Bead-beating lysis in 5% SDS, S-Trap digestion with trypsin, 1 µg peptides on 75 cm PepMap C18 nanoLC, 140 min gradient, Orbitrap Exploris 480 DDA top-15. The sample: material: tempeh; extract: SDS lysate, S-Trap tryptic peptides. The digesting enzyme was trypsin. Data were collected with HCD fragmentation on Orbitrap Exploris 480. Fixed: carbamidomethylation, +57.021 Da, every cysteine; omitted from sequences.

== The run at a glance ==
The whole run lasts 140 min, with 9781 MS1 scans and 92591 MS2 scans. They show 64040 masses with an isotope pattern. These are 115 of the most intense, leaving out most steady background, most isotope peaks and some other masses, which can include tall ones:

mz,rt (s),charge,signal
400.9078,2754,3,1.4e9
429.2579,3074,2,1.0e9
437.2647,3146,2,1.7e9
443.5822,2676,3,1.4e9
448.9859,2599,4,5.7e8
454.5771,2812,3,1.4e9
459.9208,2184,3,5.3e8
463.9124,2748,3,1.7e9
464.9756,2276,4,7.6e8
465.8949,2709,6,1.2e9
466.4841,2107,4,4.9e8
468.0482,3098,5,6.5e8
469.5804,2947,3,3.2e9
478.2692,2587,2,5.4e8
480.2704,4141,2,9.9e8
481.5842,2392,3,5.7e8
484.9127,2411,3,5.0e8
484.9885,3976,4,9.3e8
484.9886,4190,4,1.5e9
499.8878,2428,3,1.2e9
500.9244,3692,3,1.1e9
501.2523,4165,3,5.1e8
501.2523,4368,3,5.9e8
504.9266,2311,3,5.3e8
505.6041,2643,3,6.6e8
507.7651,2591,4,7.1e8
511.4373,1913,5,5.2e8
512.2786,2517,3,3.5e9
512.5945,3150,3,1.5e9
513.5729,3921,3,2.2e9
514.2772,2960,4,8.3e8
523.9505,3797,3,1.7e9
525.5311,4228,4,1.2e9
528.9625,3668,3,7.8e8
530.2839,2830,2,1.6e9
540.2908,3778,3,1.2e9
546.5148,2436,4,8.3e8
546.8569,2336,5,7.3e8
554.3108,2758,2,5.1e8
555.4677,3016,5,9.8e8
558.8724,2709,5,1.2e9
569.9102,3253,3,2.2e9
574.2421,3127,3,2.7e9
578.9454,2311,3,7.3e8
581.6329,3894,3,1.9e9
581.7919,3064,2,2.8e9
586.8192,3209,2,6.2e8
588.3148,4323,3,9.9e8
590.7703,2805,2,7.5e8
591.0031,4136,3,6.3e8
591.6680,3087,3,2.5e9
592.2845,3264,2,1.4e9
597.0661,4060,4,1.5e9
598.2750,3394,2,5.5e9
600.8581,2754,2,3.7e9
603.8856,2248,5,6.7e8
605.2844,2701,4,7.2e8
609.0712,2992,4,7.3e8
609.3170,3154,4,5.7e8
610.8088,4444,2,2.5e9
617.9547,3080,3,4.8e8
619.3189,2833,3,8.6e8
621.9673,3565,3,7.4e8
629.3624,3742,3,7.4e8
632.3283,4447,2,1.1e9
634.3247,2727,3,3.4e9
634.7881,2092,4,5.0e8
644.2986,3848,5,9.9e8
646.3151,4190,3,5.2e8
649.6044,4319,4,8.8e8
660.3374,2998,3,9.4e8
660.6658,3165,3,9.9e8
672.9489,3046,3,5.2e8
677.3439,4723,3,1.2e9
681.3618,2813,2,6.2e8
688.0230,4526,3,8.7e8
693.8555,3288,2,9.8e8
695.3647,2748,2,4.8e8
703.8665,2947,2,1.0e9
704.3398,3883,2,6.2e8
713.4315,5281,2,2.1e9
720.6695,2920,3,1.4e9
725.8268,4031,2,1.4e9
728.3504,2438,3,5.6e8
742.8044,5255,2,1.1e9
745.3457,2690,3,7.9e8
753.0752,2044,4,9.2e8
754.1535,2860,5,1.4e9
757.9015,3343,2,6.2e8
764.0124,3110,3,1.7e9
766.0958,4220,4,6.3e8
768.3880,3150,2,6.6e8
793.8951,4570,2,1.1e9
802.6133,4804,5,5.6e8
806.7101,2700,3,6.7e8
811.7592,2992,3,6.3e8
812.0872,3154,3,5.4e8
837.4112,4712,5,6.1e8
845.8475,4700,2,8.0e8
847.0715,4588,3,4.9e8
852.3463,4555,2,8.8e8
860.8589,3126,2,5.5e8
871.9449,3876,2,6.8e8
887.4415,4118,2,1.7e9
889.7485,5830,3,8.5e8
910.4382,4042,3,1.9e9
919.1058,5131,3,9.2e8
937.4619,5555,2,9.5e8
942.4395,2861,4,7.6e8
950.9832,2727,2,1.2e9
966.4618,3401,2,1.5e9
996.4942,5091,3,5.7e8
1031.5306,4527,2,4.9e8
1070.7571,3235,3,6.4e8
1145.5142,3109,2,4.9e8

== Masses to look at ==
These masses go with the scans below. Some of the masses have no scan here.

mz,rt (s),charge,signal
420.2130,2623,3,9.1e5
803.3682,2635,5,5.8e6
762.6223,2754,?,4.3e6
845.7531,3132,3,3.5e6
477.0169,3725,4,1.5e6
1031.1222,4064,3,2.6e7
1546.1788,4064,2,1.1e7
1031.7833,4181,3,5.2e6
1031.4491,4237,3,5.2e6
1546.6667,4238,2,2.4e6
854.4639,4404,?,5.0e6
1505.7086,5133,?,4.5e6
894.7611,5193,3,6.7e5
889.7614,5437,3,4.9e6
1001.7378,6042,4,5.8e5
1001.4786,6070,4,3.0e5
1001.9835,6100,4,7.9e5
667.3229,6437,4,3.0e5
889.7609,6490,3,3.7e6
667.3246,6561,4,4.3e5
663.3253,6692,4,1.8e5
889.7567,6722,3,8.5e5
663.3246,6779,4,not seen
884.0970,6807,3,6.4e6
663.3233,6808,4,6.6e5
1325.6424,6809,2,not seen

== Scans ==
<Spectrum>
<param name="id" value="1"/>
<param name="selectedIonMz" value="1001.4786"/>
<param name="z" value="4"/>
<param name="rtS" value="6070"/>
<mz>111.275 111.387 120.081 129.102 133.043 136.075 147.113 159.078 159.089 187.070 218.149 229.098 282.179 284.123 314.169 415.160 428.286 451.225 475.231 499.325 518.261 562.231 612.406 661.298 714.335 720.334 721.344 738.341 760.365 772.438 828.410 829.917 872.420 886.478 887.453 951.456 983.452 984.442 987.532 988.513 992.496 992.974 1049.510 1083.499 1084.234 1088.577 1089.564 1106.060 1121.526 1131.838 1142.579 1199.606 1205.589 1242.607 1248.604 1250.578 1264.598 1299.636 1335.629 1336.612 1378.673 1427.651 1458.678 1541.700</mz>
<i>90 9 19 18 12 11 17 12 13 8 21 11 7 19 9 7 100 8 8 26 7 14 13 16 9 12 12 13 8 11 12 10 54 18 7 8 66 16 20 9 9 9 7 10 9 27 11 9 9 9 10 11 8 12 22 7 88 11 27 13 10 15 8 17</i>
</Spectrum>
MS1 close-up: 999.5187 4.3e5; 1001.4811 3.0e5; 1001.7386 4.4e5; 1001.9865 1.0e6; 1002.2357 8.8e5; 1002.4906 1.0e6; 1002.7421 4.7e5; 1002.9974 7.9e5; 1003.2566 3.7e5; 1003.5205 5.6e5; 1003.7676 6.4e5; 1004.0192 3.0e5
Suggested sequence: DAPMFVVGVNEHEYKP(+15.99)ELDIISN(-17.03)ASCTTNCLAPLAK
Chance of being right: 0.25
Close rivals: DAPMFVVGVNEH(+15.99)EYKPELDIISN(-17.03)ASCTTNCLAPLAK [0.15]
Explained peaks (best match):
mz,ion
147.113,y1
218.149,y2
428.286,y4
499.325,y5
612.406,y6
772.438,y7
886.478,y8
987.532,y9
1088.577,y10
1248.604,y11
1335.629,y12
187.070,b2
284.123,b3
415.160,b4
562.231,b5
661.298,b6
760.365,b7
129.102,y1-H2O
159.078,a2
282.179,internal LAP
120.081,imm(F)
133.043,imm(C(cam))
136.075,imm(Y)

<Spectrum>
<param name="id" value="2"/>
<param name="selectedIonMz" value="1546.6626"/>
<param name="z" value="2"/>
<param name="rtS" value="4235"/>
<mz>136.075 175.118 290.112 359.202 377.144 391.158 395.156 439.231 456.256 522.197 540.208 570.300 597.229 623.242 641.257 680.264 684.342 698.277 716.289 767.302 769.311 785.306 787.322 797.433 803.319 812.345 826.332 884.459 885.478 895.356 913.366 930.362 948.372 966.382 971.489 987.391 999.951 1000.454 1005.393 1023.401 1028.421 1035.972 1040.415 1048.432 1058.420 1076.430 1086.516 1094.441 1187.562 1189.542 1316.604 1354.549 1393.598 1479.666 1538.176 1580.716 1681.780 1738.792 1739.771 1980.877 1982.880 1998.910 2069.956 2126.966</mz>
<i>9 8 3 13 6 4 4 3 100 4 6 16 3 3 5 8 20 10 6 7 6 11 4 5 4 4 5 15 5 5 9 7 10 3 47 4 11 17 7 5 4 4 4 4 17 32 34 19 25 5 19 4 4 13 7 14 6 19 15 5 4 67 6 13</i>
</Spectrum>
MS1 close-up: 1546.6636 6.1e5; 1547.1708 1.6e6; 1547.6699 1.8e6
Suggested sequence: GSYSYGTSYGAPYGTTYETN(+0.98)SSINNPPSR
Chance of being right: 0.99
Explained peaks:
mz,ion
175.118,y1
359.202,y3
456.256,y4
570.300,y5
684.342,y6
797.433,y7
884.459,y8
971.489,y9
1086.516,y10
1187.562,y11
1316.604,y12
1479.666,y13
1580.716,y14
1681.780,y15
1738.792,y16
1998.910,y18
999.951,y18++
2069.956,y19
2126.966,y20
395.156,b4
716.289,b7
803.319,b8
966.382,b9
1023.401,b10
1094.441,b11
1354.549,b13
439.231,y4-NH3
1980.877,y18-H2O
290.112,b3-H2O
377.144,b4-H2O
540.208,b5-H2O
597.229,b6-H2O
698.277,b7-H2O
785.306,b8-H2O
948.372,b9-H2O
1005.393,b10-H2O
1076.430,b11-H2O
1538.176,precursor-NH3++
136.075,imm(Y)
1000.454,y18++ M+1

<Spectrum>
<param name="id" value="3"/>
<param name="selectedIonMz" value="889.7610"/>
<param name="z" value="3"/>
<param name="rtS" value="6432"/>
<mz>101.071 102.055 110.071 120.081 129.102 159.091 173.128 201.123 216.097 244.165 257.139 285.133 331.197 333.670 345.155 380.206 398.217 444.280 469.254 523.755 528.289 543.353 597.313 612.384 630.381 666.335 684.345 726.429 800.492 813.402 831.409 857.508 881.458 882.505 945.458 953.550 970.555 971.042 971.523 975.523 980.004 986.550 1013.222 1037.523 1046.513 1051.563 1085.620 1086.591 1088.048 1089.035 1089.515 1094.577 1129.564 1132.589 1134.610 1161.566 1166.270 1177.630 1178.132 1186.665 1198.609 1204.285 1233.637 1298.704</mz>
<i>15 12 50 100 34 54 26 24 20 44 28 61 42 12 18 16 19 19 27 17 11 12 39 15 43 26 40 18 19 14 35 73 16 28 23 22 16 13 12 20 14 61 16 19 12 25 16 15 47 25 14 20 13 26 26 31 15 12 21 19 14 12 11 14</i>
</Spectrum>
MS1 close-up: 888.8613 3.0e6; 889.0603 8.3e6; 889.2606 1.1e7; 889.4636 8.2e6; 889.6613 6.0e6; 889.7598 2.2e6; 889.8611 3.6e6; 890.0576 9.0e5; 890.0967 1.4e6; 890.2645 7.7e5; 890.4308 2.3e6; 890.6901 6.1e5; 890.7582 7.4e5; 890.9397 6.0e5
Suggested sequence: SAWM(+15.99)TDEEFAREMLAGVNPNLIR as its M+1 isotope
Chance of being right: 0.90
Explained peaks:
mz,ion
612.384,y5
726.429,y6
882.505,y8
953.550,y9
980.004,y17++
1037.523,y18++
1088.048,y19++
1161.566,y20++
345.155,b3
1129.564,y20-CH4SO++
102.055,imm(E)
120.081,imm(F)
159.091,imm(W)

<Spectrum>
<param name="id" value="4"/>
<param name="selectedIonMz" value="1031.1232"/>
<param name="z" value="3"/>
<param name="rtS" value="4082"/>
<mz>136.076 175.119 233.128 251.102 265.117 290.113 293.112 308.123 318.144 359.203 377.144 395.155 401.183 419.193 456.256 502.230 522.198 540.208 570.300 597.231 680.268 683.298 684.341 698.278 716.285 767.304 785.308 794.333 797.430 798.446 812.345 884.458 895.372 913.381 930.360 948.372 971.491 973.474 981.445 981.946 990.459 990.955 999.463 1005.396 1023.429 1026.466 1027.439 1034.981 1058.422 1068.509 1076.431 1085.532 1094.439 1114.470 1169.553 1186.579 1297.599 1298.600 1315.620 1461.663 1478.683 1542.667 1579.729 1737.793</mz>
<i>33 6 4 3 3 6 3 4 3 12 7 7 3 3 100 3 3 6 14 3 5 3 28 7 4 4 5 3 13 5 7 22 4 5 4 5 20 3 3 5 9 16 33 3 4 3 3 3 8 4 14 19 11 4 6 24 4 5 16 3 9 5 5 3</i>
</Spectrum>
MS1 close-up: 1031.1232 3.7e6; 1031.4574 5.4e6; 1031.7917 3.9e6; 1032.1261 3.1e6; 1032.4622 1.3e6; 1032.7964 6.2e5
Relative to scan 2, this peptide measures about 0.96 Da lighter. The peaks in common include scan 2's y1, y3, y4, y5, y6, y7, y8 and y9. Shifted by that mass: scan 2's y10 to 1085.532, y11 to 1186.579, y12 to 1315.620, y13 to 1478.683, y14 to 1579.729.
Suggested sequence: GSYSYGTSYGAPYGTTYETNSSINNPPSR
Chance of being right: 0.99
Explained peaks:
mz,ion
175.119,y1
359.203,y3
456.256,y4
570.300,y5
684.341,y6
797.430,y7
884.458,y8
971.491,y9
1085.532,y10
1186.579,y11
1315.620,y12
1478.683,y13
1579.729,y14
1737.793,y16
999.463,y18++
1034.981,y19++
308.123,b3
395.155,b4
716.285,b7
1094.439,b11
1068.509,y10-NH3
1169.553,y11-NH3
1297.599,y12-H2O
1298.600,y12-NH3
1461.663,y13-NH3
990.459,y18-H2O++
990.955,y18-NH3++
1026.466,y19-NH3++
290.113,b3-H2O
377.144,b4-H2O
540.208,b5-H2O
597.231,b6-H2O
698.278,b7-H2O
785.308,b8-H2O
948.372,b9-H2O
1005.396,b10-H2O
1076.431,b11-H2O
251.102,internal SY
265.117,internal TY
293.112,internal YE
318.144,internal PYG
419.193,internal PYGT
683.298,internal PYGTTY
136.076,imm(Y)

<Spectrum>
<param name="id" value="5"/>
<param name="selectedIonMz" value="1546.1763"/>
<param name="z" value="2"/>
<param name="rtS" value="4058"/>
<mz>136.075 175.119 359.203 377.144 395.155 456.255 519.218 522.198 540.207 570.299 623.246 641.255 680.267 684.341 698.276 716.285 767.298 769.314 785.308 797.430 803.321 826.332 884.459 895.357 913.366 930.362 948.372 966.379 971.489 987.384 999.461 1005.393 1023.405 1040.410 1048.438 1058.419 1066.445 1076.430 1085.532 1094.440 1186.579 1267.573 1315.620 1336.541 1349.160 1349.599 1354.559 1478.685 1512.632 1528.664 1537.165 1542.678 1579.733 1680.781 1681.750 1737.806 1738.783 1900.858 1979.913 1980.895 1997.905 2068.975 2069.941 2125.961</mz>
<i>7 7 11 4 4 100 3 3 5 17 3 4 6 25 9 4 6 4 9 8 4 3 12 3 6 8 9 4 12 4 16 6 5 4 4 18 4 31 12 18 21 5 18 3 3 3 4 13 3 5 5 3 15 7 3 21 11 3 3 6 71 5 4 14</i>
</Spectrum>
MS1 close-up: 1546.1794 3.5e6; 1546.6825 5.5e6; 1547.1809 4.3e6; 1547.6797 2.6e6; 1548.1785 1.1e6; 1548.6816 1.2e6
Same neutral mass as scan 4, at another charge and at about the same time. The peaks in common include that scan's y9, y10, y11, y12, y13, y14, y16 and y18++.
Suggested sequence: GSYSYGTSYGAPYGTTYETNSSINNPPSR
Chance of being right: 0.99
Explained peaks:
mz,ion
175.119,y1
359.203,y3
456.255,y4
570.299,y5
684.341,y6
797.430,y7
884.459,y8
971.489,y9
1085.532,y10
1186.579,y11
1315.620,y12
1478.685,y13
1579.733,y14
1680.781,y15
1737.806,y16
1900.858,y17
1997.905,y18
999.461,y18++
2125.961,y20
1267.573,y24++
395.155,b4
716.285,b7
803.321,b8
966.379,b9
1023.405,b10
1094.440,b11
1354.559,b13
1512.632,b15
1979.913,y18-H2O
1980.895,y18-NH3
377.144,b4-H2O
540.207,b5-H2O
698.276,b7-H2O
785.308,b8-H2O
948.372,b9-H2O
1005.393,b10-H2O
1076.430,b11-H2O
1336.541,b13-H2O
1066.445,a11
1537.165,precursor-H2O++
136.075,imm(Y)

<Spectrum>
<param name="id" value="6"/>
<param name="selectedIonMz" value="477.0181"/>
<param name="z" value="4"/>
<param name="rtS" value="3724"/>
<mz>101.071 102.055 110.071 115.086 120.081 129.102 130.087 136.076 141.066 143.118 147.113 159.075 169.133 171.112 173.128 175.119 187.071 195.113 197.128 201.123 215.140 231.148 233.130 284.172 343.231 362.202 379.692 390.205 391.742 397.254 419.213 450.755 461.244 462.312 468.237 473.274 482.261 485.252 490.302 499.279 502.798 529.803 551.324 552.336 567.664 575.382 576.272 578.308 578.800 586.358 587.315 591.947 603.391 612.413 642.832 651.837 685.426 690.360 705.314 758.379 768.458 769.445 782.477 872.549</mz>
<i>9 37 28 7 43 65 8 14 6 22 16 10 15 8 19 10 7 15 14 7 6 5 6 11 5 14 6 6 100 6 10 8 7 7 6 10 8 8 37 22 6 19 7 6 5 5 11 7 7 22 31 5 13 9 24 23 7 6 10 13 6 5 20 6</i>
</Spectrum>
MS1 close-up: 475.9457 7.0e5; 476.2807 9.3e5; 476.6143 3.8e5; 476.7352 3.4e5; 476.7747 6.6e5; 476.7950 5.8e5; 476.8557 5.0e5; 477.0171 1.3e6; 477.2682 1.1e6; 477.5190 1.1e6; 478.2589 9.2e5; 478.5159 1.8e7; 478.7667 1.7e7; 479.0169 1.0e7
Suggested sequence: KITFLEDGETKFVLHK
Chance of being right: 0.99
Explained peaks:
mz,ion
147.113,y1
284.172,y2
397.254,y3
215.140,y5+++
872.549,y7
529.803,y9++
587.315,y10++
651.837,y11++
343.231,b3
490.302,b4
603.391,b5
129.102,y1-H2O
130.087,y1-NH3
578.308,y10-H2O++
578.800,y10-NH3++
642.832,y11-H2O++
473.274,b4-NH3
586.358,b5-NH3
390.205,internal FLE
102.055,imm(E)
110.071,imm(H)
120.081,imm(F)

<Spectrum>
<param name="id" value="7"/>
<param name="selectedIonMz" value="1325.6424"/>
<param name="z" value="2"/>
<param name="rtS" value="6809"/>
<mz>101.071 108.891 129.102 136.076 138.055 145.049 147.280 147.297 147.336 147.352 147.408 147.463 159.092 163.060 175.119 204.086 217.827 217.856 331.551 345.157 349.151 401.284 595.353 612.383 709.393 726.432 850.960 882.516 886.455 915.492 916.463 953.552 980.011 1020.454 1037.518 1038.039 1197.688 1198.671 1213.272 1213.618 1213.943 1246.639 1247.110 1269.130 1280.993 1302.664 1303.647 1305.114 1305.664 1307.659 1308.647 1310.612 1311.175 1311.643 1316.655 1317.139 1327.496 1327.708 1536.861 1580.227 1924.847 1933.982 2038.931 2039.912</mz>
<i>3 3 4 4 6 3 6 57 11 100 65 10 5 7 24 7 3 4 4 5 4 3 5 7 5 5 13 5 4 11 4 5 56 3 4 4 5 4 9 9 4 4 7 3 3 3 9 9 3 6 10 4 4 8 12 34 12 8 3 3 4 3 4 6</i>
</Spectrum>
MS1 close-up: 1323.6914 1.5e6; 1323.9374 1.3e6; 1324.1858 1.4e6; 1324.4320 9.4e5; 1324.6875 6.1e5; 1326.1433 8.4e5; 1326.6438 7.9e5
Suggested sequence: SAWMTDEEFAREMLAGVNPNLIR
Chance of being right: 0.99
Explained peaks:
mz,ion
175.119,y1
401.284,y3
612.383,y5
726.432,y6
882.516,y8
953.552,y9
1197.688,y11
850.960,y15++
915.492,y16++
980.011,y17++
1037.518,y18++
345.157,b3
1924.847,b17
2038.931,b18
595.353,y5-NH3
709.393,y6-NH3
1536.861,y14-NH3
1316.655,precursor-H2O++
1317.139,precursor-NH3++
159.092,imm(W)

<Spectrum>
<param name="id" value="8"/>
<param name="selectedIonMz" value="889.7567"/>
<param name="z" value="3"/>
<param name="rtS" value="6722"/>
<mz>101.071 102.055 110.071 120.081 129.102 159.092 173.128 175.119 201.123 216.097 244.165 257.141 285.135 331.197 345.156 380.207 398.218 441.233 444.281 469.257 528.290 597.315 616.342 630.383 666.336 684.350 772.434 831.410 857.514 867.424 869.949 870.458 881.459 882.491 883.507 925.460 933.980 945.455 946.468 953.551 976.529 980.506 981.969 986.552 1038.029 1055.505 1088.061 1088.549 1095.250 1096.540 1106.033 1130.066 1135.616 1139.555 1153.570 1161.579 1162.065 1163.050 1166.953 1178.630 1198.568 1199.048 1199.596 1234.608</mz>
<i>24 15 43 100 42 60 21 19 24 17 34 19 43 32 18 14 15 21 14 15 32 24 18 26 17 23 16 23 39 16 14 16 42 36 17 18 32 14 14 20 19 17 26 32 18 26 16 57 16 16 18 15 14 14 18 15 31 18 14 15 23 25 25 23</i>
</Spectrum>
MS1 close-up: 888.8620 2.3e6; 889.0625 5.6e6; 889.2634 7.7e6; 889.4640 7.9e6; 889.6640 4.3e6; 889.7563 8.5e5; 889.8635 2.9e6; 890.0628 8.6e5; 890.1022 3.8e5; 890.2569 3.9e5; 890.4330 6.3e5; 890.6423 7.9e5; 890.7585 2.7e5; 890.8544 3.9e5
Suggested sequence: unassigned

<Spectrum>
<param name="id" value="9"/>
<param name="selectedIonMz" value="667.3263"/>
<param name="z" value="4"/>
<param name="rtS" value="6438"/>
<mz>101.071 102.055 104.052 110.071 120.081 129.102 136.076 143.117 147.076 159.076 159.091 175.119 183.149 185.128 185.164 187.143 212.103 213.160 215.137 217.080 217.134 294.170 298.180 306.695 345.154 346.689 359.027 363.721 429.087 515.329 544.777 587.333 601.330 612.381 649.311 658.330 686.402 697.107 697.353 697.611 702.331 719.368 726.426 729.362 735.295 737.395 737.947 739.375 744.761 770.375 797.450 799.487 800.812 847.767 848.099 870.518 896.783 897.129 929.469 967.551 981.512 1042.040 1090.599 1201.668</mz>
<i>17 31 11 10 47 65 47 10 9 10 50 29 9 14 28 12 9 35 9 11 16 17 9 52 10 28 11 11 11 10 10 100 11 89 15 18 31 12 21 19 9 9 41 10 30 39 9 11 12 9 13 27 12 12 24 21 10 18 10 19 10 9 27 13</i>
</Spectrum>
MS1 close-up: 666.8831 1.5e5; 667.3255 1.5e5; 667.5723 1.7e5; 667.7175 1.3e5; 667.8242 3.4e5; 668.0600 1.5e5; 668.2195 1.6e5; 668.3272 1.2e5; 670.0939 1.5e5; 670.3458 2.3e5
Against scan 7, the neutral mass is about 16.01 Da heavier. Shared peaks include that scan's b3, y1, y5 and y6.
Suggested sequence: SAWM(+15.99)TDEEFAREMLAGVNPNLIR
Chance of being right: 0.50
Close rivals: SAWMTDEEFAREM(+15.99)LAGVNPNLIR [0.40]
Explained peaks (best match):
mz,ion
175.119,y1
515.329,y4
612.381,y5
306.695,y5++
726.426,y6
363.721,y6++
159.076,b2
345.154,b3
735.295,b12++
800.812,b13++
298.180,y5-NH3++
102.055,imm(E)
104.052,imm(M)
120.081,imm(F)
159.091,imm(W)

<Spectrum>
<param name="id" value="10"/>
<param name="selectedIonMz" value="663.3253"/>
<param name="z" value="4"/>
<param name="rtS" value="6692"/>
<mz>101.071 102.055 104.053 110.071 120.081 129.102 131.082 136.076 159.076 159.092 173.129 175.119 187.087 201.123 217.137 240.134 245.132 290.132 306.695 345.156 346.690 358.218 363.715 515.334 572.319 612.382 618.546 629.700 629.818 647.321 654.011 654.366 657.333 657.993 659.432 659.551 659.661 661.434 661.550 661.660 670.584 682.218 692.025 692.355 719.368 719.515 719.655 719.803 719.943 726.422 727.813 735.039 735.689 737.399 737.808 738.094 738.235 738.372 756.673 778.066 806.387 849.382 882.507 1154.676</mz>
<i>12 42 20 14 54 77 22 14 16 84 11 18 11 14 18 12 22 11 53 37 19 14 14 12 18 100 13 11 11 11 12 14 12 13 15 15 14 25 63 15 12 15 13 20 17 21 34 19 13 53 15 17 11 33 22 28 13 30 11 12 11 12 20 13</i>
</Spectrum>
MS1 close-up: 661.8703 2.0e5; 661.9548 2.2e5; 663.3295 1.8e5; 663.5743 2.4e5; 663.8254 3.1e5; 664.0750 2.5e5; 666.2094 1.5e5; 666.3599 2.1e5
The same neutral mass as scan 7, at another charge, but 2 min earlier. Shared peaks include that scan's b3, y1, y5, y6 and y8.
Suggested sequence: SAWMTDEEFAREMLAGVNPNLIR
Chance of being right: 0.90
Explained peaks:
mz,ion
175.119,y1
515.334,y4
612.382,y5
306.695,y5++
726.422,y6
363.715,y6++
882.507,y8
692.025,y18+++
159.076,b2
345.156,b3
849.382,b14++
131.082,a2
102.055,imm(E)
104.053,imm(M)
120.081,imm(F)
159.092,imm(W)
692.355,y18+++ M+1

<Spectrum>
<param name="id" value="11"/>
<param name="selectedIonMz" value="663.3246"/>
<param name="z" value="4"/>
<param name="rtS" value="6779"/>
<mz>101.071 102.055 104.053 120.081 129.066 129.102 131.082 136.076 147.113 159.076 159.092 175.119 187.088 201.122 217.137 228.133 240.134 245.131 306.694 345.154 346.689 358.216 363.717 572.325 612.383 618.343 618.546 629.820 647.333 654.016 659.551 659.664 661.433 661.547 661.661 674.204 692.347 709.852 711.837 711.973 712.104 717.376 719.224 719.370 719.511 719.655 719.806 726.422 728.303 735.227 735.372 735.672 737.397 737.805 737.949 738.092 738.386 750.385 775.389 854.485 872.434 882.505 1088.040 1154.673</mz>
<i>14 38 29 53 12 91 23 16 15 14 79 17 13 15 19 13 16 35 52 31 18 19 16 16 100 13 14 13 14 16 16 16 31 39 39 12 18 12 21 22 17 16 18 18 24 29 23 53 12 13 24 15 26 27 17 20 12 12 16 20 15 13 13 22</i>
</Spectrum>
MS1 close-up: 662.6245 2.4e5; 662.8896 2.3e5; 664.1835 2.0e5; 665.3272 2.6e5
The same neutral mass as scan 7, in a different charge state. Shared peaks include scan 7's b3, y1, y5, y6 and y8.
Suggested sequence: SAWMTDEEFAREMLAGVNPNLIR
Chance of being right: 0.90
Explained peaks:
mz,ion
175.119,y1
612.383,y5
306.694,y5++
726.422,y6
363.717,y6++
882.505,y8
1088.040,y19++
159.076,b2
345.154,b3
131.082,a2
228.133,internal AGV
102.055,imm(E)
104.053,imm(M)
120.081,imm(F)
159.092,imm(W)

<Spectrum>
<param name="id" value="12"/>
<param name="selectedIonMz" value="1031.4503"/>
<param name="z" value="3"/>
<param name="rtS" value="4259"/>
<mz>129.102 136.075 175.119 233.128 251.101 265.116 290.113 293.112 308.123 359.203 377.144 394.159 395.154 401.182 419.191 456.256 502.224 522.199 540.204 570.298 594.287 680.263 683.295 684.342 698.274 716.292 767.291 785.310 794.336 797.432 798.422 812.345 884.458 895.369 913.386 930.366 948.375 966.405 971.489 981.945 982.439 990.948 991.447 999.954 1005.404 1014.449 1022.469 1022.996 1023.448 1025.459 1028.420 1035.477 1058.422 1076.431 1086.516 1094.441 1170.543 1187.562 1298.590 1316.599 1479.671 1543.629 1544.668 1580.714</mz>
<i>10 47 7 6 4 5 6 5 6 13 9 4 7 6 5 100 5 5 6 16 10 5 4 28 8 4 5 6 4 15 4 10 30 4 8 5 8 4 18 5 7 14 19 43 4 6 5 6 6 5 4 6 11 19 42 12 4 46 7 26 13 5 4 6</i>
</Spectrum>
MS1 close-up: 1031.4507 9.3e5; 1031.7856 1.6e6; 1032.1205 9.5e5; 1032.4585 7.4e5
Same neutral mass as scan 2, at another charge and at about the same time. Recurring here: that scan's y8, y9, y10, y11, y12, y13, y14 and y18++.
Suggested sequence: GSYSYGTSYGAPYGTTYETN(+0.98)SSINNPPSR
Chance of being right: 0.99
Explained peaks:
mz,ion
175.119,y1
359.203,y3
456.256,y4
570.298,y5
684.342,y6
797.432,y7
884.458,y8
971.489,y9
1086.516,y10
1187.562,y11
594.287,y11++
1316.599,y12
1479.671,y13
1580.714,y14
999.954,y18++
1035.477,y19++
308.123,b3
395.154,b4
716.292,b7
1094.441,b11
1170.543,y11-NH3
1298.590,y12-H2O
990.948,y18-H2O++
991.447,y18-NH3++
290.113,b3-H2O
377.144,b4-H2O
540.204,b5-H2O
698.274,b7-H2O
785.310,b8-H2O
948.375,b9-H2O
1076.431,b11-H2O
251.101,internal SY
265.116,internal TY
293.112,internal YE
394.159,internal TYE
419.191,internal PYGT
136.075,imm(Y)

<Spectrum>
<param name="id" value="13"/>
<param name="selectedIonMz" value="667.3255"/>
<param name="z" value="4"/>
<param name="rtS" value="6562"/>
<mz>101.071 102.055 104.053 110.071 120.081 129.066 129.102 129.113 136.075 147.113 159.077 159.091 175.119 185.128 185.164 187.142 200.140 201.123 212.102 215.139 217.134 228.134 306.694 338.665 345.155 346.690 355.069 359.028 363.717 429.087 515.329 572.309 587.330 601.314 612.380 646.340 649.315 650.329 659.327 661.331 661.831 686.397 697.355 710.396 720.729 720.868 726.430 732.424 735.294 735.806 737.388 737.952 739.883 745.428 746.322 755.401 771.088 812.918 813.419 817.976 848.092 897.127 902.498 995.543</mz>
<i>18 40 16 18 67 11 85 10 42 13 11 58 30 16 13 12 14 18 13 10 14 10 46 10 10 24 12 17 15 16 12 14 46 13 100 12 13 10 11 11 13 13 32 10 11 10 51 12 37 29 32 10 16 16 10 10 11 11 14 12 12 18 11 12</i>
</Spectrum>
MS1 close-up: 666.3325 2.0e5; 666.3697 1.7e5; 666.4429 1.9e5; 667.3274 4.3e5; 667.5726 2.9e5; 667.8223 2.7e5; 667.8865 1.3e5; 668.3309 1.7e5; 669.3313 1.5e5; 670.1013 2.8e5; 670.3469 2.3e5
Relative to scan 10, this peptide measures about 16.00 Da heavier. Recurring here: that scan's b2, b3, y1, y4, y5, y5++, y6 and y6++.
Suggested sequence: SAWM(+15.99)TDEEFAREMLAGVNPNLIR
Chance of being right: 0.50
Close rivals: SAWMTDEEFAREM(+15.99)LAGVNPNLIR [0.35]
Explained peaks (best match):
mz,ion
175.119,y1
515.329,y4
612.380,y5
306.694,y5++
726.430,y6
363.717,y6++
159.077,b2
345.155,b3
735.294,b12++
228.134,internal AGV
102.055,imm(E)
104.053,imm(M)
120.081,imm(F)
129.113,imm(R)
159.091,imm(W)

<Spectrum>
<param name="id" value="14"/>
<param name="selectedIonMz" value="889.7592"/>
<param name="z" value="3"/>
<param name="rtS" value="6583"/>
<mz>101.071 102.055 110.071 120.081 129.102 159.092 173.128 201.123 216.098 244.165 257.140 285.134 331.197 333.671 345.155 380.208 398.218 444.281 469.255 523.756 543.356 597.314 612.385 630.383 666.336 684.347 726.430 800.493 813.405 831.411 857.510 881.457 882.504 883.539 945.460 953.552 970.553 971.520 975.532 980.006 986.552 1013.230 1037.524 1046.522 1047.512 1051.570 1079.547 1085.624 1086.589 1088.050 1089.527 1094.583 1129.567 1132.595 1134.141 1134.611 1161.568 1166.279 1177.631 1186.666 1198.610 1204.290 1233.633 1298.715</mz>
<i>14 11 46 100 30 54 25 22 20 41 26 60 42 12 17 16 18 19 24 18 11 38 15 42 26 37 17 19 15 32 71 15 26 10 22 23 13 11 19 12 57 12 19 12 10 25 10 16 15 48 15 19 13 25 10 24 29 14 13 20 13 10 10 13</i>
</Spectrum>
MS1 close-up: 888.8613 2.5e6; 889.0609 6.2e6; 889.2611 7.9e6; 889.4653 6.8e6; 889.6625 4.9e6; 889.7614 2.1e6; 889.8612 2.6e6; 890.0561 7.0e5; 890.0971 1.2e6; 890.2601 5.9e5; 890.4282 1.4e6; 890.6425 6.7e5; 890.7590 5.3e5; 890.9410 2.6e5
Suggested sequence: SAWM(+15.99)TDEEFAREMLAGVNPNLIR as its M+1 isotope
Chance of being right: 0.90
Explained peaks:
mz,ion
612.385,y5
726.430,y6
882.504,y8
953.552,y9
980.006,y17++
1037.524,y18++
1088.050,y19++
1161.568,y20++
345.155,b3
1079.547,y19-NH3++
1129.567,y20-CH4SO++
102.055,imm(E)
120.081,imm(F)
159.092,imm(W)

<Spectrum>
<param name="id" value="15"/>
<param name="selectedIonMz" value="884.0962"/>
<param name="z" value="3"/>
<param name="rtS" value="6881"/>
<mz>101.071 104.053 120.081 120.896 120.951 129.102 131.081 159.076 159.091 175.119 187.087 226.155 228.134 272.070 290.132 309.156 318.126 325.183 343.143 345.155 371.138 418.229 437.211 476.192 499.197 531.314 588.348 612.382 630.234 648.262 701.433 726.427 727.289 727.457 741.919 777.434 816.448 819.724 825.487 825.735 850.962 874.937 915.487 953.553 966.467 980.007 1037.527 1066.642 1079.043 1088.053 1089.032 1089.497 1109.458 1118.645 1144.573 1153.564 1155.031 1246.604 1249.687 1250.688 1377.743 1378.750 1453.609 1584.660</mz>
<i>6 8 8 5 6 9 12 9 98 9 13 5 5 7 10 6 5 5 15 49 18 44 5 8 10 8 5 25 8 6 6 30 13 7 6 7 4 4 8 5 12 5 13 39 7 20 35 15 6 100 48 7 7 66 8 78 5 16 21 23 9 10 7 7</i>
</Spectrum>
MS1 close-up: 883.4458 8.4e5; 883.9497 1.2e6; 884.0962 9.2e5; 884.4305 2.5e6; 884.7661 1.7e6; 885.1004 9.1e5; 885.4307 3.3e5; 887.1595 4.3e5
The same neutral mass as scan 11, in a different charge state, but 2 min later. Recurring here: scan 11's b2, b3, y1, y5, y6 and y19++.
Suggested sequence: SAWMTDEEFAREMLAGVNPNLIR
Chance of being right: 0.99
Explained peaks:
mz,ion
175.119,y1
612.382,y5
726.427,y6
825.487,y7
953.553,y9
1066.642,y10
741.919,y13++
777.434,y14++
850.962,y15++
915.487,y16++
980.007,y17++
1037.527,y18++
1088.053,y19++
1153.564,y20++
1246.604,y21++
159.076,b2
345.155,b3
476.192,b4
1453.609,b12
1584.660,b13
1079.043,y19-H2O++
1144.573,y20-H2O++
131.081,a2
228.134,internal NL
290.132,internal WM-CO
318.126,internal WM
104.053,imm(M)
120.081,imm(F)
159.091,imm(W)

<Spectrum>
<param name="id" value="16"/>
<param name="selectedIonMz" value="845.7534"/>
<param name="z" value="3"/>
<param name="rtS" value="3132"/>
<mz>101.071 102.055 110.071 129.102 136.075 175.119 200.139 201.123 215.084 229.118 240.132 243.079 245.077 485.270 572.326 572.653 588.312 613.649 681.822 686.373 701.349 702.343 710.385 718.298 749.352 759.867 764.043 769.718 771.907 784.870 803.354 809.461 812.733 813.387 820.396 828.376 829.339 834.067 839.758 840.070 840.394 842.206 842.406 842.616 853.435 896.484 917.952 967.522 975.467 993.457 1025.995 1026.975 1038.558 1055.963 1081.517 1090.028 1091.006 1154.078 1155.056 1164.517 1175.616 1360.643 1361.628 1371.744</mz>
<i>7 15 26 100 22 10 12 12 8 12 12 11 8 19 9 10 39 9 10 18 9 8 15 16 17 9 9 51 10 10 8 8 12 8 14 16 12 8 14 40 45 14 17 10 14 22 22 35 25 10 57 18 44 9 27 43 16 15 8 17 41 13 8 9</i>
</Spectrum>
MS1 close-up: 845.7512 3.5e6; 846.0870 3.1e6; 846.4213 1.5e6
Suggested sequence: VEKQTDEYGNPVHAASVTYVATR
Chance of being right: 0.99
Explained peaks:
mz,ion
175.119,y1
710.385,y6
809.461,y7
896.484,y8
967.522,y9
1038.558,y10
1175.616,y11
588.312,y11++
1371.744,y13
686.373,y13++
771.907,y15++
853.435,y16++
917.952,y17++
975.467,y18++
1025.995,y19++
1090.028,y20++
1154.078,y21++
769.718,y21+++
812.733,y22+++
229.118,b2
485.270,b4
701.349,b6
993.457,b8
1164.517,b10
1360.643,b12
749.352,b13++
784.870,b14++
820.396,b15++
1081.517,y20-NH3++
201.123,a2
839.758,precursor-H2O+++
840.070,precursor-NH3+++
245.077,internal DE
101.071,imm(Q)
102.055,imm(E)
110.071,imm(H)
136.075,imm(Y)

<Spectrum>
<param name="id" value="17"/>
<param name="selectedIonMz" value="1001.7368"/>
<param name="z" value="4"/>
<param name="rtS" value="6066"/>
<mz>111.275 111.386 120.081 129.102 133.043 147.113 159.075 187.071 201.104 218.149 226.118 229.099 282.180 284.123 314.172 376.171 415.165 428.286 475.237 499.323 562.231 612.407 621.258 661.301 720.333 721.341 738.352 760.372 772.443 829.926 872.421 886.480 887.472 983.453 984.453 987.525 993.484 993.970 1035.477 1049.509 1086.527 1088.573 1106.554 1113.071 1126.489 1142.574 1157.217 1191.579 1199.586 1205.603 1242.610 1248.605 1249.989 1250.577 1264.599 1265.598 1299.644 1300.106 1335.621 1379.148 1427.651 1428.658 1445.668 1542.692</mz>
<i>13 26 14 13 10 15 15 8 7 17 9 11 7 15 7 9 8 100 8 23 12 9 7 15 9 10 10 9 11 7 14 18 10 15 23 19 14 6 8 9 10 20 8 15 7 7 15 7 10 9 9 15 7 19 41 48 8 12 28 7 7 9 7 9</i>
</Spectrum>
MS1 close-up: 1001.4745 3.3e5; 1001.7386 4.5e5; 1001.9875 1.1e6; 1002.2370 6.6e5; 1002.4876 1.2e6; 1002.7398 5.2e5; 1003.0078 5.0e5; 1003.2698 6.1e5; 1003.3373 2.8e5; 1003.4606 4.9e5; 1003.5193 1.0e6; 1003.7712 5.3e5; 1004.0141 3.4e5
Suggested sequence: DAPMFVVGVNEHEYKPELDIISNASCTTNCLAPLAK
Chance of being right: 0.99
Explained peaks:
mz,ion
147.113,y1
218.149,y2
428.286,y4
499.323,y5
612.407,y6
772.443,y7
886.480,y8
987.525,y9
1088.573,y10
1248.605,y11
1335.621,y12
187.071,b2
284.123,b3
415.165,b4
562.231,b5
661.301,b6
760.372,b7
1242.610,b22++
1299.644,b23++
129.102,y1-H2O
159.075,a2
201.104,internal PM-CO
229.099,internal PM
282.180,internal LAP
376.171,internal PMF
475.237,internal PMFV
120.081,imm(F)
133.043,imm(C(cam))

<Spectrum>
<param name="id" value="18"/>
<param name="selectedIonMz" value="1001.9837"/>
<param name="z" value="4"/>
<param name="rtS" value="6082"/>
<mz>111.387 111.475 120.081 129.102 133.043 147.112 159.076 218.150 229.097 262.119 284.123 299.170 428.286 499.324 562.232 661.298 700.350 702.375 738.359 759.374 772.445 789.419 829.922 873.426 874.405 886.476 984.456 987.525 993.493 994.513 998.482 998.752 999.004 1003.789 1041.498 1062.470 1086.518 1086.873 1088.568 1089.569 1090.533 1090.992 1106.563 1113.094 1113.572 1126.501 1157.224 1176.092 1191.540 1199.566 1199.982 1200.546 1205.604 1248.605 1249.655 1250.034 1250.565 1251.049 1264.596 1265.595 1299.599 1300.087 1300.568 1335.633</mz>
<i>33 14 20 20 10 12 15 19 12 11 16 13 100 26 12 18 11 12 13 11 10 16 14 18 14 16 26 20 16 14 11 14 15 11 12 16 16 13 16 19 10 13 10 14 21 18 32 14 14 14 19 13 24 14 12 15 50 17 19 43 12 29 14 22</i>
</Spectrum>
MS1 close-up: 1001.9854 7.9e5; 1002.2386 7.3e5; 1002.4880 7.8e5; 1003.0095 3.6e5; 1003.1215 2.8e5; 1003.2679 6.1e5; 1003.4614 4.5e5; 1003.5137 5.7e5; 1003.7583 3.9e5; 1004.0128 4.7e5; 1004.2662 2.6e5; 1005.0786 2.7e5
Suggested sequence: DAPMFVVGVN(+0.98)EHEYKPELDIISNASCTTNCLAPLAK
Chance of being right: 0.35
Close rivals: DAPMFVVGVNEHEYKPELDIISNASCTTNCLAPLAK as its M+1 isotope [0.30]; DAPMFVVGVNEHEYKPELDIISN(+0.98)ASCTTNCLAPLAK [0.15]
Explained peaks (best match):
mz,ion
147.112,y1
218.150,y2
428.286,y4
499.324,y5
772.445,y7
886.476,y8
987.525,y9
1088.568,y10
1248.605,y11
1335.633,y12
284.123,b3
562.232,b5
661.298,b6
129.102,y1-H2O
159.076,a2
120.081,imm(F)
133.043,imm(C(cam))
1089.569,y10 M+1

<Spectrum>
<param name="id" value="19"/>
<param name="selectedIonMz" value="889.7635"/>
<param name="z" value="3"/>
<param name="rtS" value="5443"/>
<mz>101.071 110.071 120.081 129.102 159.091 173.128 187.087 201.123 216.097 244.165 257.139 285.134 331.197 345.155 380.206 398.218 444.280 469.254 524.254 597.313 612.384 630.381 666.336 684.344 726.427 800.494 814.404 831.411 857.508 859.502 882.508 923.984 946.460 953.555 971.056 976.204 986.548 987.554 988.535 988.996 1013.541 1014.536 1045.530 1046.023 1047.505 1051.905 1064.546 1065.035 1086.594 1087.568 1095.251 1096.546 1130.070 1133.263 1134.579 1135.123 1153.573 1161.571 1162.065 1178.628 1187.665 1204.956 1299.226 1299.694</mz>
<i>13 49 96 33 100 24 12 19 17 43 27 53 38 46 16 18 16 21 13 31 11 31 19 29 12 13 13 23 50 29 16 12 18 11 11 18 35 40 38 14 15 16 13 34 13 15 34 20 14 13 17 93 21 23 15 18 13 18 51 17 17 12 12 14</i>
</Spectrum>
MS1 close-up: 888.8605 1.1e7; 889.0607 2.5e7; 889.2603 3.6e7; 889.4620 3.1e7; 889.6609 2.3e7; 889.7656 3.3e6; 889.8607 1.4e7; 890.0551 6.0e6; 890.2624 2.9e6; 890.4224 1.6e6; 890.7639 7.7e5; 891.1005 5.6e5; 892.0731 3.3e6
Suggested sequence: SAWMTDEEFAREM(+15.99)LAGVNPNLIR as its M+1 isotope
Chance of being right: 0.75
Explained peaks:
mz,ion
612.384,y5
726.427,y6
882.508,y8
953.555,y9
1045.530,y18++
1161.571,y20++
345.155,b3
120.081,imm(F)
159.091,imm(W)
1046.023,y18++ M+1
1162.065,y20++ M+1

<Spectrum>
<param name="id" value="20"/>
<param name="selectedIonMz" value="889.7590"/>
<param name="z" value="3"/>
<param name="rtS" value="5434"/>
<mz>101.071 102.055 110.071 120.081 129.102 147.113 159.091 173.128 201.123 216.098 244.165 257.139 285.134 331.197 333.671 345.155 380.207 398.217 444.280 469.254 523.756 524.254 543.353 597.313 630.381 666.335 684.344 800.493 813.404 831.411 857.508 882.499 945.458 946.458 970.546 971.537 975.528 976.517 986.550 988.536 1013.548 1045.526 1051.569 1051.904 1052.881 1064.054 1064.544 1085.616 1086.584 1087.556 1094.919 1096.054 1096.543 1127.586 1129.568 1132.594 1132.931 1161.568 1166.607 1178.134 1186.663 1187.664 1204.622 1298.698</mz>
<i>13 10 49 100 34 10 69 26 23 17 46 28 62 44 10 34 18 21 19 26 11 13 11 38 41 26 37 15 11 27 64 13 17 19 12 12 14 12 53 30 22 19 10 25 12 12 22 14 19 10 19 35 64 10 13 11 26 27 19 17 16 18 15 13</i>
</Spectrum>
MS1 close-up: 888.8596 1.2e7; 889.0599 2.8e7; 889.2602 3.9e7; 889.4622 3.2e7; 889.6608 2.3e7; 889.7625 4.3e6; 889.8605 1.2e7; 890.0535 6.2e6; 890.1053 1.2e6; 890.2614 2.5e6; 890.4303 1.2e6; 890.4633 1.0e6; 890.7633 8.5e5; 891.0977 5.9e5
Suggested sequence: SAWMTDEEFAREM(+15.99)LAGVNPNLIR as its M+1 isotope
Chance of being right: 0.30
Explained peaks:
mz,ion
882.499,y8
1045.526,y18++
1096.054,y19++
1161.568,y20++
345.155,b3
1064.054,y19-CH4SO++
1129.568,y20-CH4SO++
102.055,imm(E)
120.081,imm(F)
159.091,imm(W)

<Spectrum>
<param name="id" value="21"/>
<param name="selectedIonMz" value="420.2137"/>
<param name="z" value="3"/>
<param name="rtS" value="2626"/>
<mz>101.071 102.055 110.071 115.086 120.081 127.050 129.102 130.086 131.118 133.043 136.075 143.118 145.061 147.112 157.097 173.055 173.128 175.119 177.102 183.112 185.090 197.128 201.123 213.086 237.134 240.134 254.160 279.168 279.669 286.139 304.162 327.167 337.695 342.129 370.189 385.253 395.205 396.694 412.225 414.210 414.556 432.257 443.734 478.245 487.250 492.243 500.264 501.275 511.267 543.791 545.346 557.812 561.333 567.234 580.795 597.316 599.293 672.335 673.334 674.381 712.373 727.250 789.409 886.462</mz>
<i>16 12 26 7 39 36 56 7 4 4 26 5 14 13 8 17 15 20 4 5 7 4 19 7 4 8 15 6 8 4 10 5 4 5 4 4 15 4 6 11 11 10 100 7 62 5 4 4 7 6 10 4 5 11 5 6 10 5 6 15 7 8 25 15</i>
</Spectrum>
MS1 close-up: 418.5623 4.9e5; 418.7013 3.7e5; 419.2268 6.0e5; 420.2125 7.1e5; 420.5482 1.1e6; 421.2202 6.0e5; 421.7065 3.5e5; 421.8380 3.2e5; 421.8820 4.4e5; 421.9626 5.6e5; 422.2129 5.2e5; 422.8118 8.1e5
Suggested sequence: GDLSPDELKER
Chance of being right: 0.99
Explained peaks:
mz,ion
175.119,y1
304.162,y2
432.257,y3
674.381,y5
337.695,y5++
789.409,y6
395.205,y6++
886.462,y7
443.734,y7++
487.250,y8++
543.791,y9++
173.055,b2
286.139,b3
567.234,b6-H2O
145.061,a2
414.210,precursor-H2O+++
157.097,internal SP-CO
173.128,internal LS-CO
183.112,internal LS-H2O
185.090,internal SP
201.123,internal LS
213.086,internal PD
342.129,internal PDE
102.055,imm(E)

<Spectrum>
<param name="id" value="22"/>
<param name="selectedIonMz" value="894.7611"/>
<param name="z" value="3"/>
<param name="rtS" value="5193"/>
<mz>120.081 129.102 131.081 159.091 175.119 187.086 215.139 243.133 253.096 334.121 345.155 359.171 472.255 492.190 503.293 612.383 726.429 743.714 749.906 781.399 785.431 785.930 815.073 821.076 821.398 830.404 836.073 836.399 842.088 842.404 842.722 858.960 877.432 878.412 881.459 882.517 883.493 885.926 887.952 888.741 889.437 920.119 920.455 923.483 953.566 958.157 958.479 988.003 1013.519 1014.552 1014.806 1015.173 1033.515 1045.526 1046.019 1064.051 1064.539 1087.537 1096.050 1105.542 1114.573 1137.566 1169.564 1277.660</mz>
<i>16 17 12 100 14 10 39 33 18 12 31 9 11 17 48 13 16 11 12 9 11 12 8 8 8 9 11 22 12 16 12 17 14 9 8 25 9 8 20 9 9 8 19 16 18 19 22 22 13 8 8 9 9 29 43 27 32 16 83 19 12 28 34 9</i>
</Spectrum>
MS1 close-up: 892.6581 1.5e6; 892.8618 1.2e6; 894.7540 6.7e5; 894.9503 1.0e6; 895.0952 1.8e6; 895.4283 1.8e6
Relative to scan 10, the neutral mass is about 31.99 Da heavier. The peaks in common include that scan's b3, y1, y5, y6 and y8.
Suggested sequence: SAWM(+15.99)TDEEFAREM(+15.99)LAGVNPNLIR
Chance of being right: 0.99
Explained peaks:
mz,ion
175.119,y1
612.383,y5
726.429,y6
882.517,y8
953.566,y9
749.906,y13++
785.431,y14++
858.960,y15++
923.483,y16++
988.003,y17++
1045.526,y18++
1096.050,y19++
1169.564,y20++
345.155,b3
492.190,b4
1013.519,y18-CH4SO++
1064.051,y19-CH4SO++
1087.537,y19-NH3++
1137.566,y20-CH4SO++
131.081,a2
334.121,internal WM(+15.99)
120.081,imm(F)
159.091,imm(W)
785.930,y14++ M+1
1046.019,y18++ M+1

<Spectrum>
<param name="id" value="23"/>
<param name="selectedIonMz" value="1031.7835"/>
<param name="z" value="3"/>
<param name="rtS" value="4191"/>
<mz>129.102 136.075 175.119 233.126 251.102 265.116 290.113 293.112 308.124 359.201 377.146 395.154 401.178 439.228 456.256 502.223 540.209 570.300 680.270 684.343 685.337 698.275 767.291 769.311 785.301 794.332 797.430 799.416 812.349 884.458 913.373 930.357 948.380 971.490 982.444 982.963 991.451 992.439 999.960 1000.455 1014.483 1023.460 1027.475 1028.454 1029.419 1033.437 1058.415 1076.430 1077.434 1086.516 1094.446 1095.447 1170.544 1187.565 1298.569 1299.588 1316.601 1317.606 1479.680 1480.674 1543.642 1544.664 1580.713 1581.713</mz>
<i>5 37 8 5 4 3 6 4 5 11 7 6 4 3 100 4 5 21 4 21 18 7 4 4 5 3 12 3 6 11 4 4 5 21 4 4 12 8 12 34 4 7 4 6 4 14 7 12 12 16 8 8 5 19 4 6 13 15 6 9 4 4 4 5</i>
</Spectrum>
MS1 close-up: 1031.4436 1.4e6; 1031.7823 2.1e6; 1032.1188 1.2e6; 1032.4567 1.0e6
Suggested sequence: GSYSYGTSYGAPYGTTYETN(+0.98)SSINNPPSR as its M+1 isotope
Chance of being right: 0.90
Explained peaks:
mz,ion
175.119,y1
359.201,y3
456.256,y4
570.300,y5
684.343,y6
797.430,y7
884.458,y8
971.490,y9
1086.516,y10
1187.565,y11
1316.601,y12
1479.680,y13
1580.713,y14
999.960,y18++
308.124,b3
395.154,b4
1094.446,b11
439.228,y4-NH3
1170.544,y11-NH3
1299.588,y12-NH3
991.451,y18-NH3++
290.113,b3-H2O
377.146,b4-H2O
540.209,b5-H2O
698.275,b7-H2O
948.380,b9-H2O
1076.430,b11-H2O
251.102,internal SY
265.116,internal TY
293.112,internal YE
136.075,imm(Y)
1000.455,y18++ M+1
1077.434,b11-H2O M+1
1095.447,b11 M+1
1317.606,y12 M+1
1480.674,y13 M+1
1581.713,y14 M+1

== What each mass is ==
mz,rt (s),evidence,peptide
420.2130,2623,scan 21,GDLSPDELKER
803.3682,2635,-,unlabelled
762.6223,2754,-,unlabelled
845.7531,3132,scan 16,VEKQTDEYGNPVHAASVTYVATR
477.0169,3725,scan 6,KITFLEDGETKFVLHK
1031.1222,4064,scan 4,GSYSYGTSYGAPYGTTYETNSSINNPPSR
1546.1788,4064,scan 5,GSYSYGTSYGAPYGTTYETNSSINNPPSR
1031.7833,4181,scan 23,GSYSYGTSYGAPYGTTYETN(+0.98)SSINNPPSR as its M+1 isotope
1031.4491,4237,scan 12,GSYSYGTSYGAPYGTTYETN(+0.98)SSINNPPSR
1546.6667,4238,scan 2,GSYSYGTSYGAPYGTTYETN(+0.98)SSINNPPSR
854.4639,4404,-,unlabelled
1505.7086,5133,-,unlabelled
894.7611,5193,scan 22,SAWM(+15.99)TDEEFAREM(+15.99)LAGVNPNLIR
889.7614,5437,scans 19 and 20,SAWMTDEEFAREM(+15.99)LAGVNPNLIR as its M+1 isotope (uncertain)
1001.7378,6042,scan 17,DAPMFVVGVNEHEYKPELDIISNASCTTNCLAPLAK
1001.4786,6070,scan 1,DAPMFVVGVNEHEYKP(+15.99)ELDIISN(-17.03)ASCTTNCLAPLAK (only a guess)
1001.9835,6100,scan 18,DAPMFVVGVN(+0.98)EHEYKPELDIISNASCTTNCLAPLAK (only a guess)
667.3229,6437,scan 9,SAWM(+15.99)TDEEFAREMLAGVNPNLIR (site uncertain)
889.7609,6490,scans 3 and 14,SAWM(+15.99)TDEEFAREMLAGVNPNLIR as its M+1 isotope
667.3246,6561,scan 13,SAWM(+15.99)TDEEFAREMLAGVNPNLIR (site uncertain)
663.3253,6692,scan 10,SAWMTDEEFAREMLAGVNPNLIR
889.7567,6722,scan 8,unlabelled
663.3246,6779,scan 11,SAWMTDEEFAREMLAGVNPNLIR
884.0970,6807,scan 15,SAWMTDEEFAREMLAGVNPNLIR
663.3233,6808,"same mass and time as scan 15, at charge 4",SAWMTDEEFAREMLAGVNPNLIR
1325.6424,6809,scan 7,SAWMTDEEFAREMLAGVNPNLIR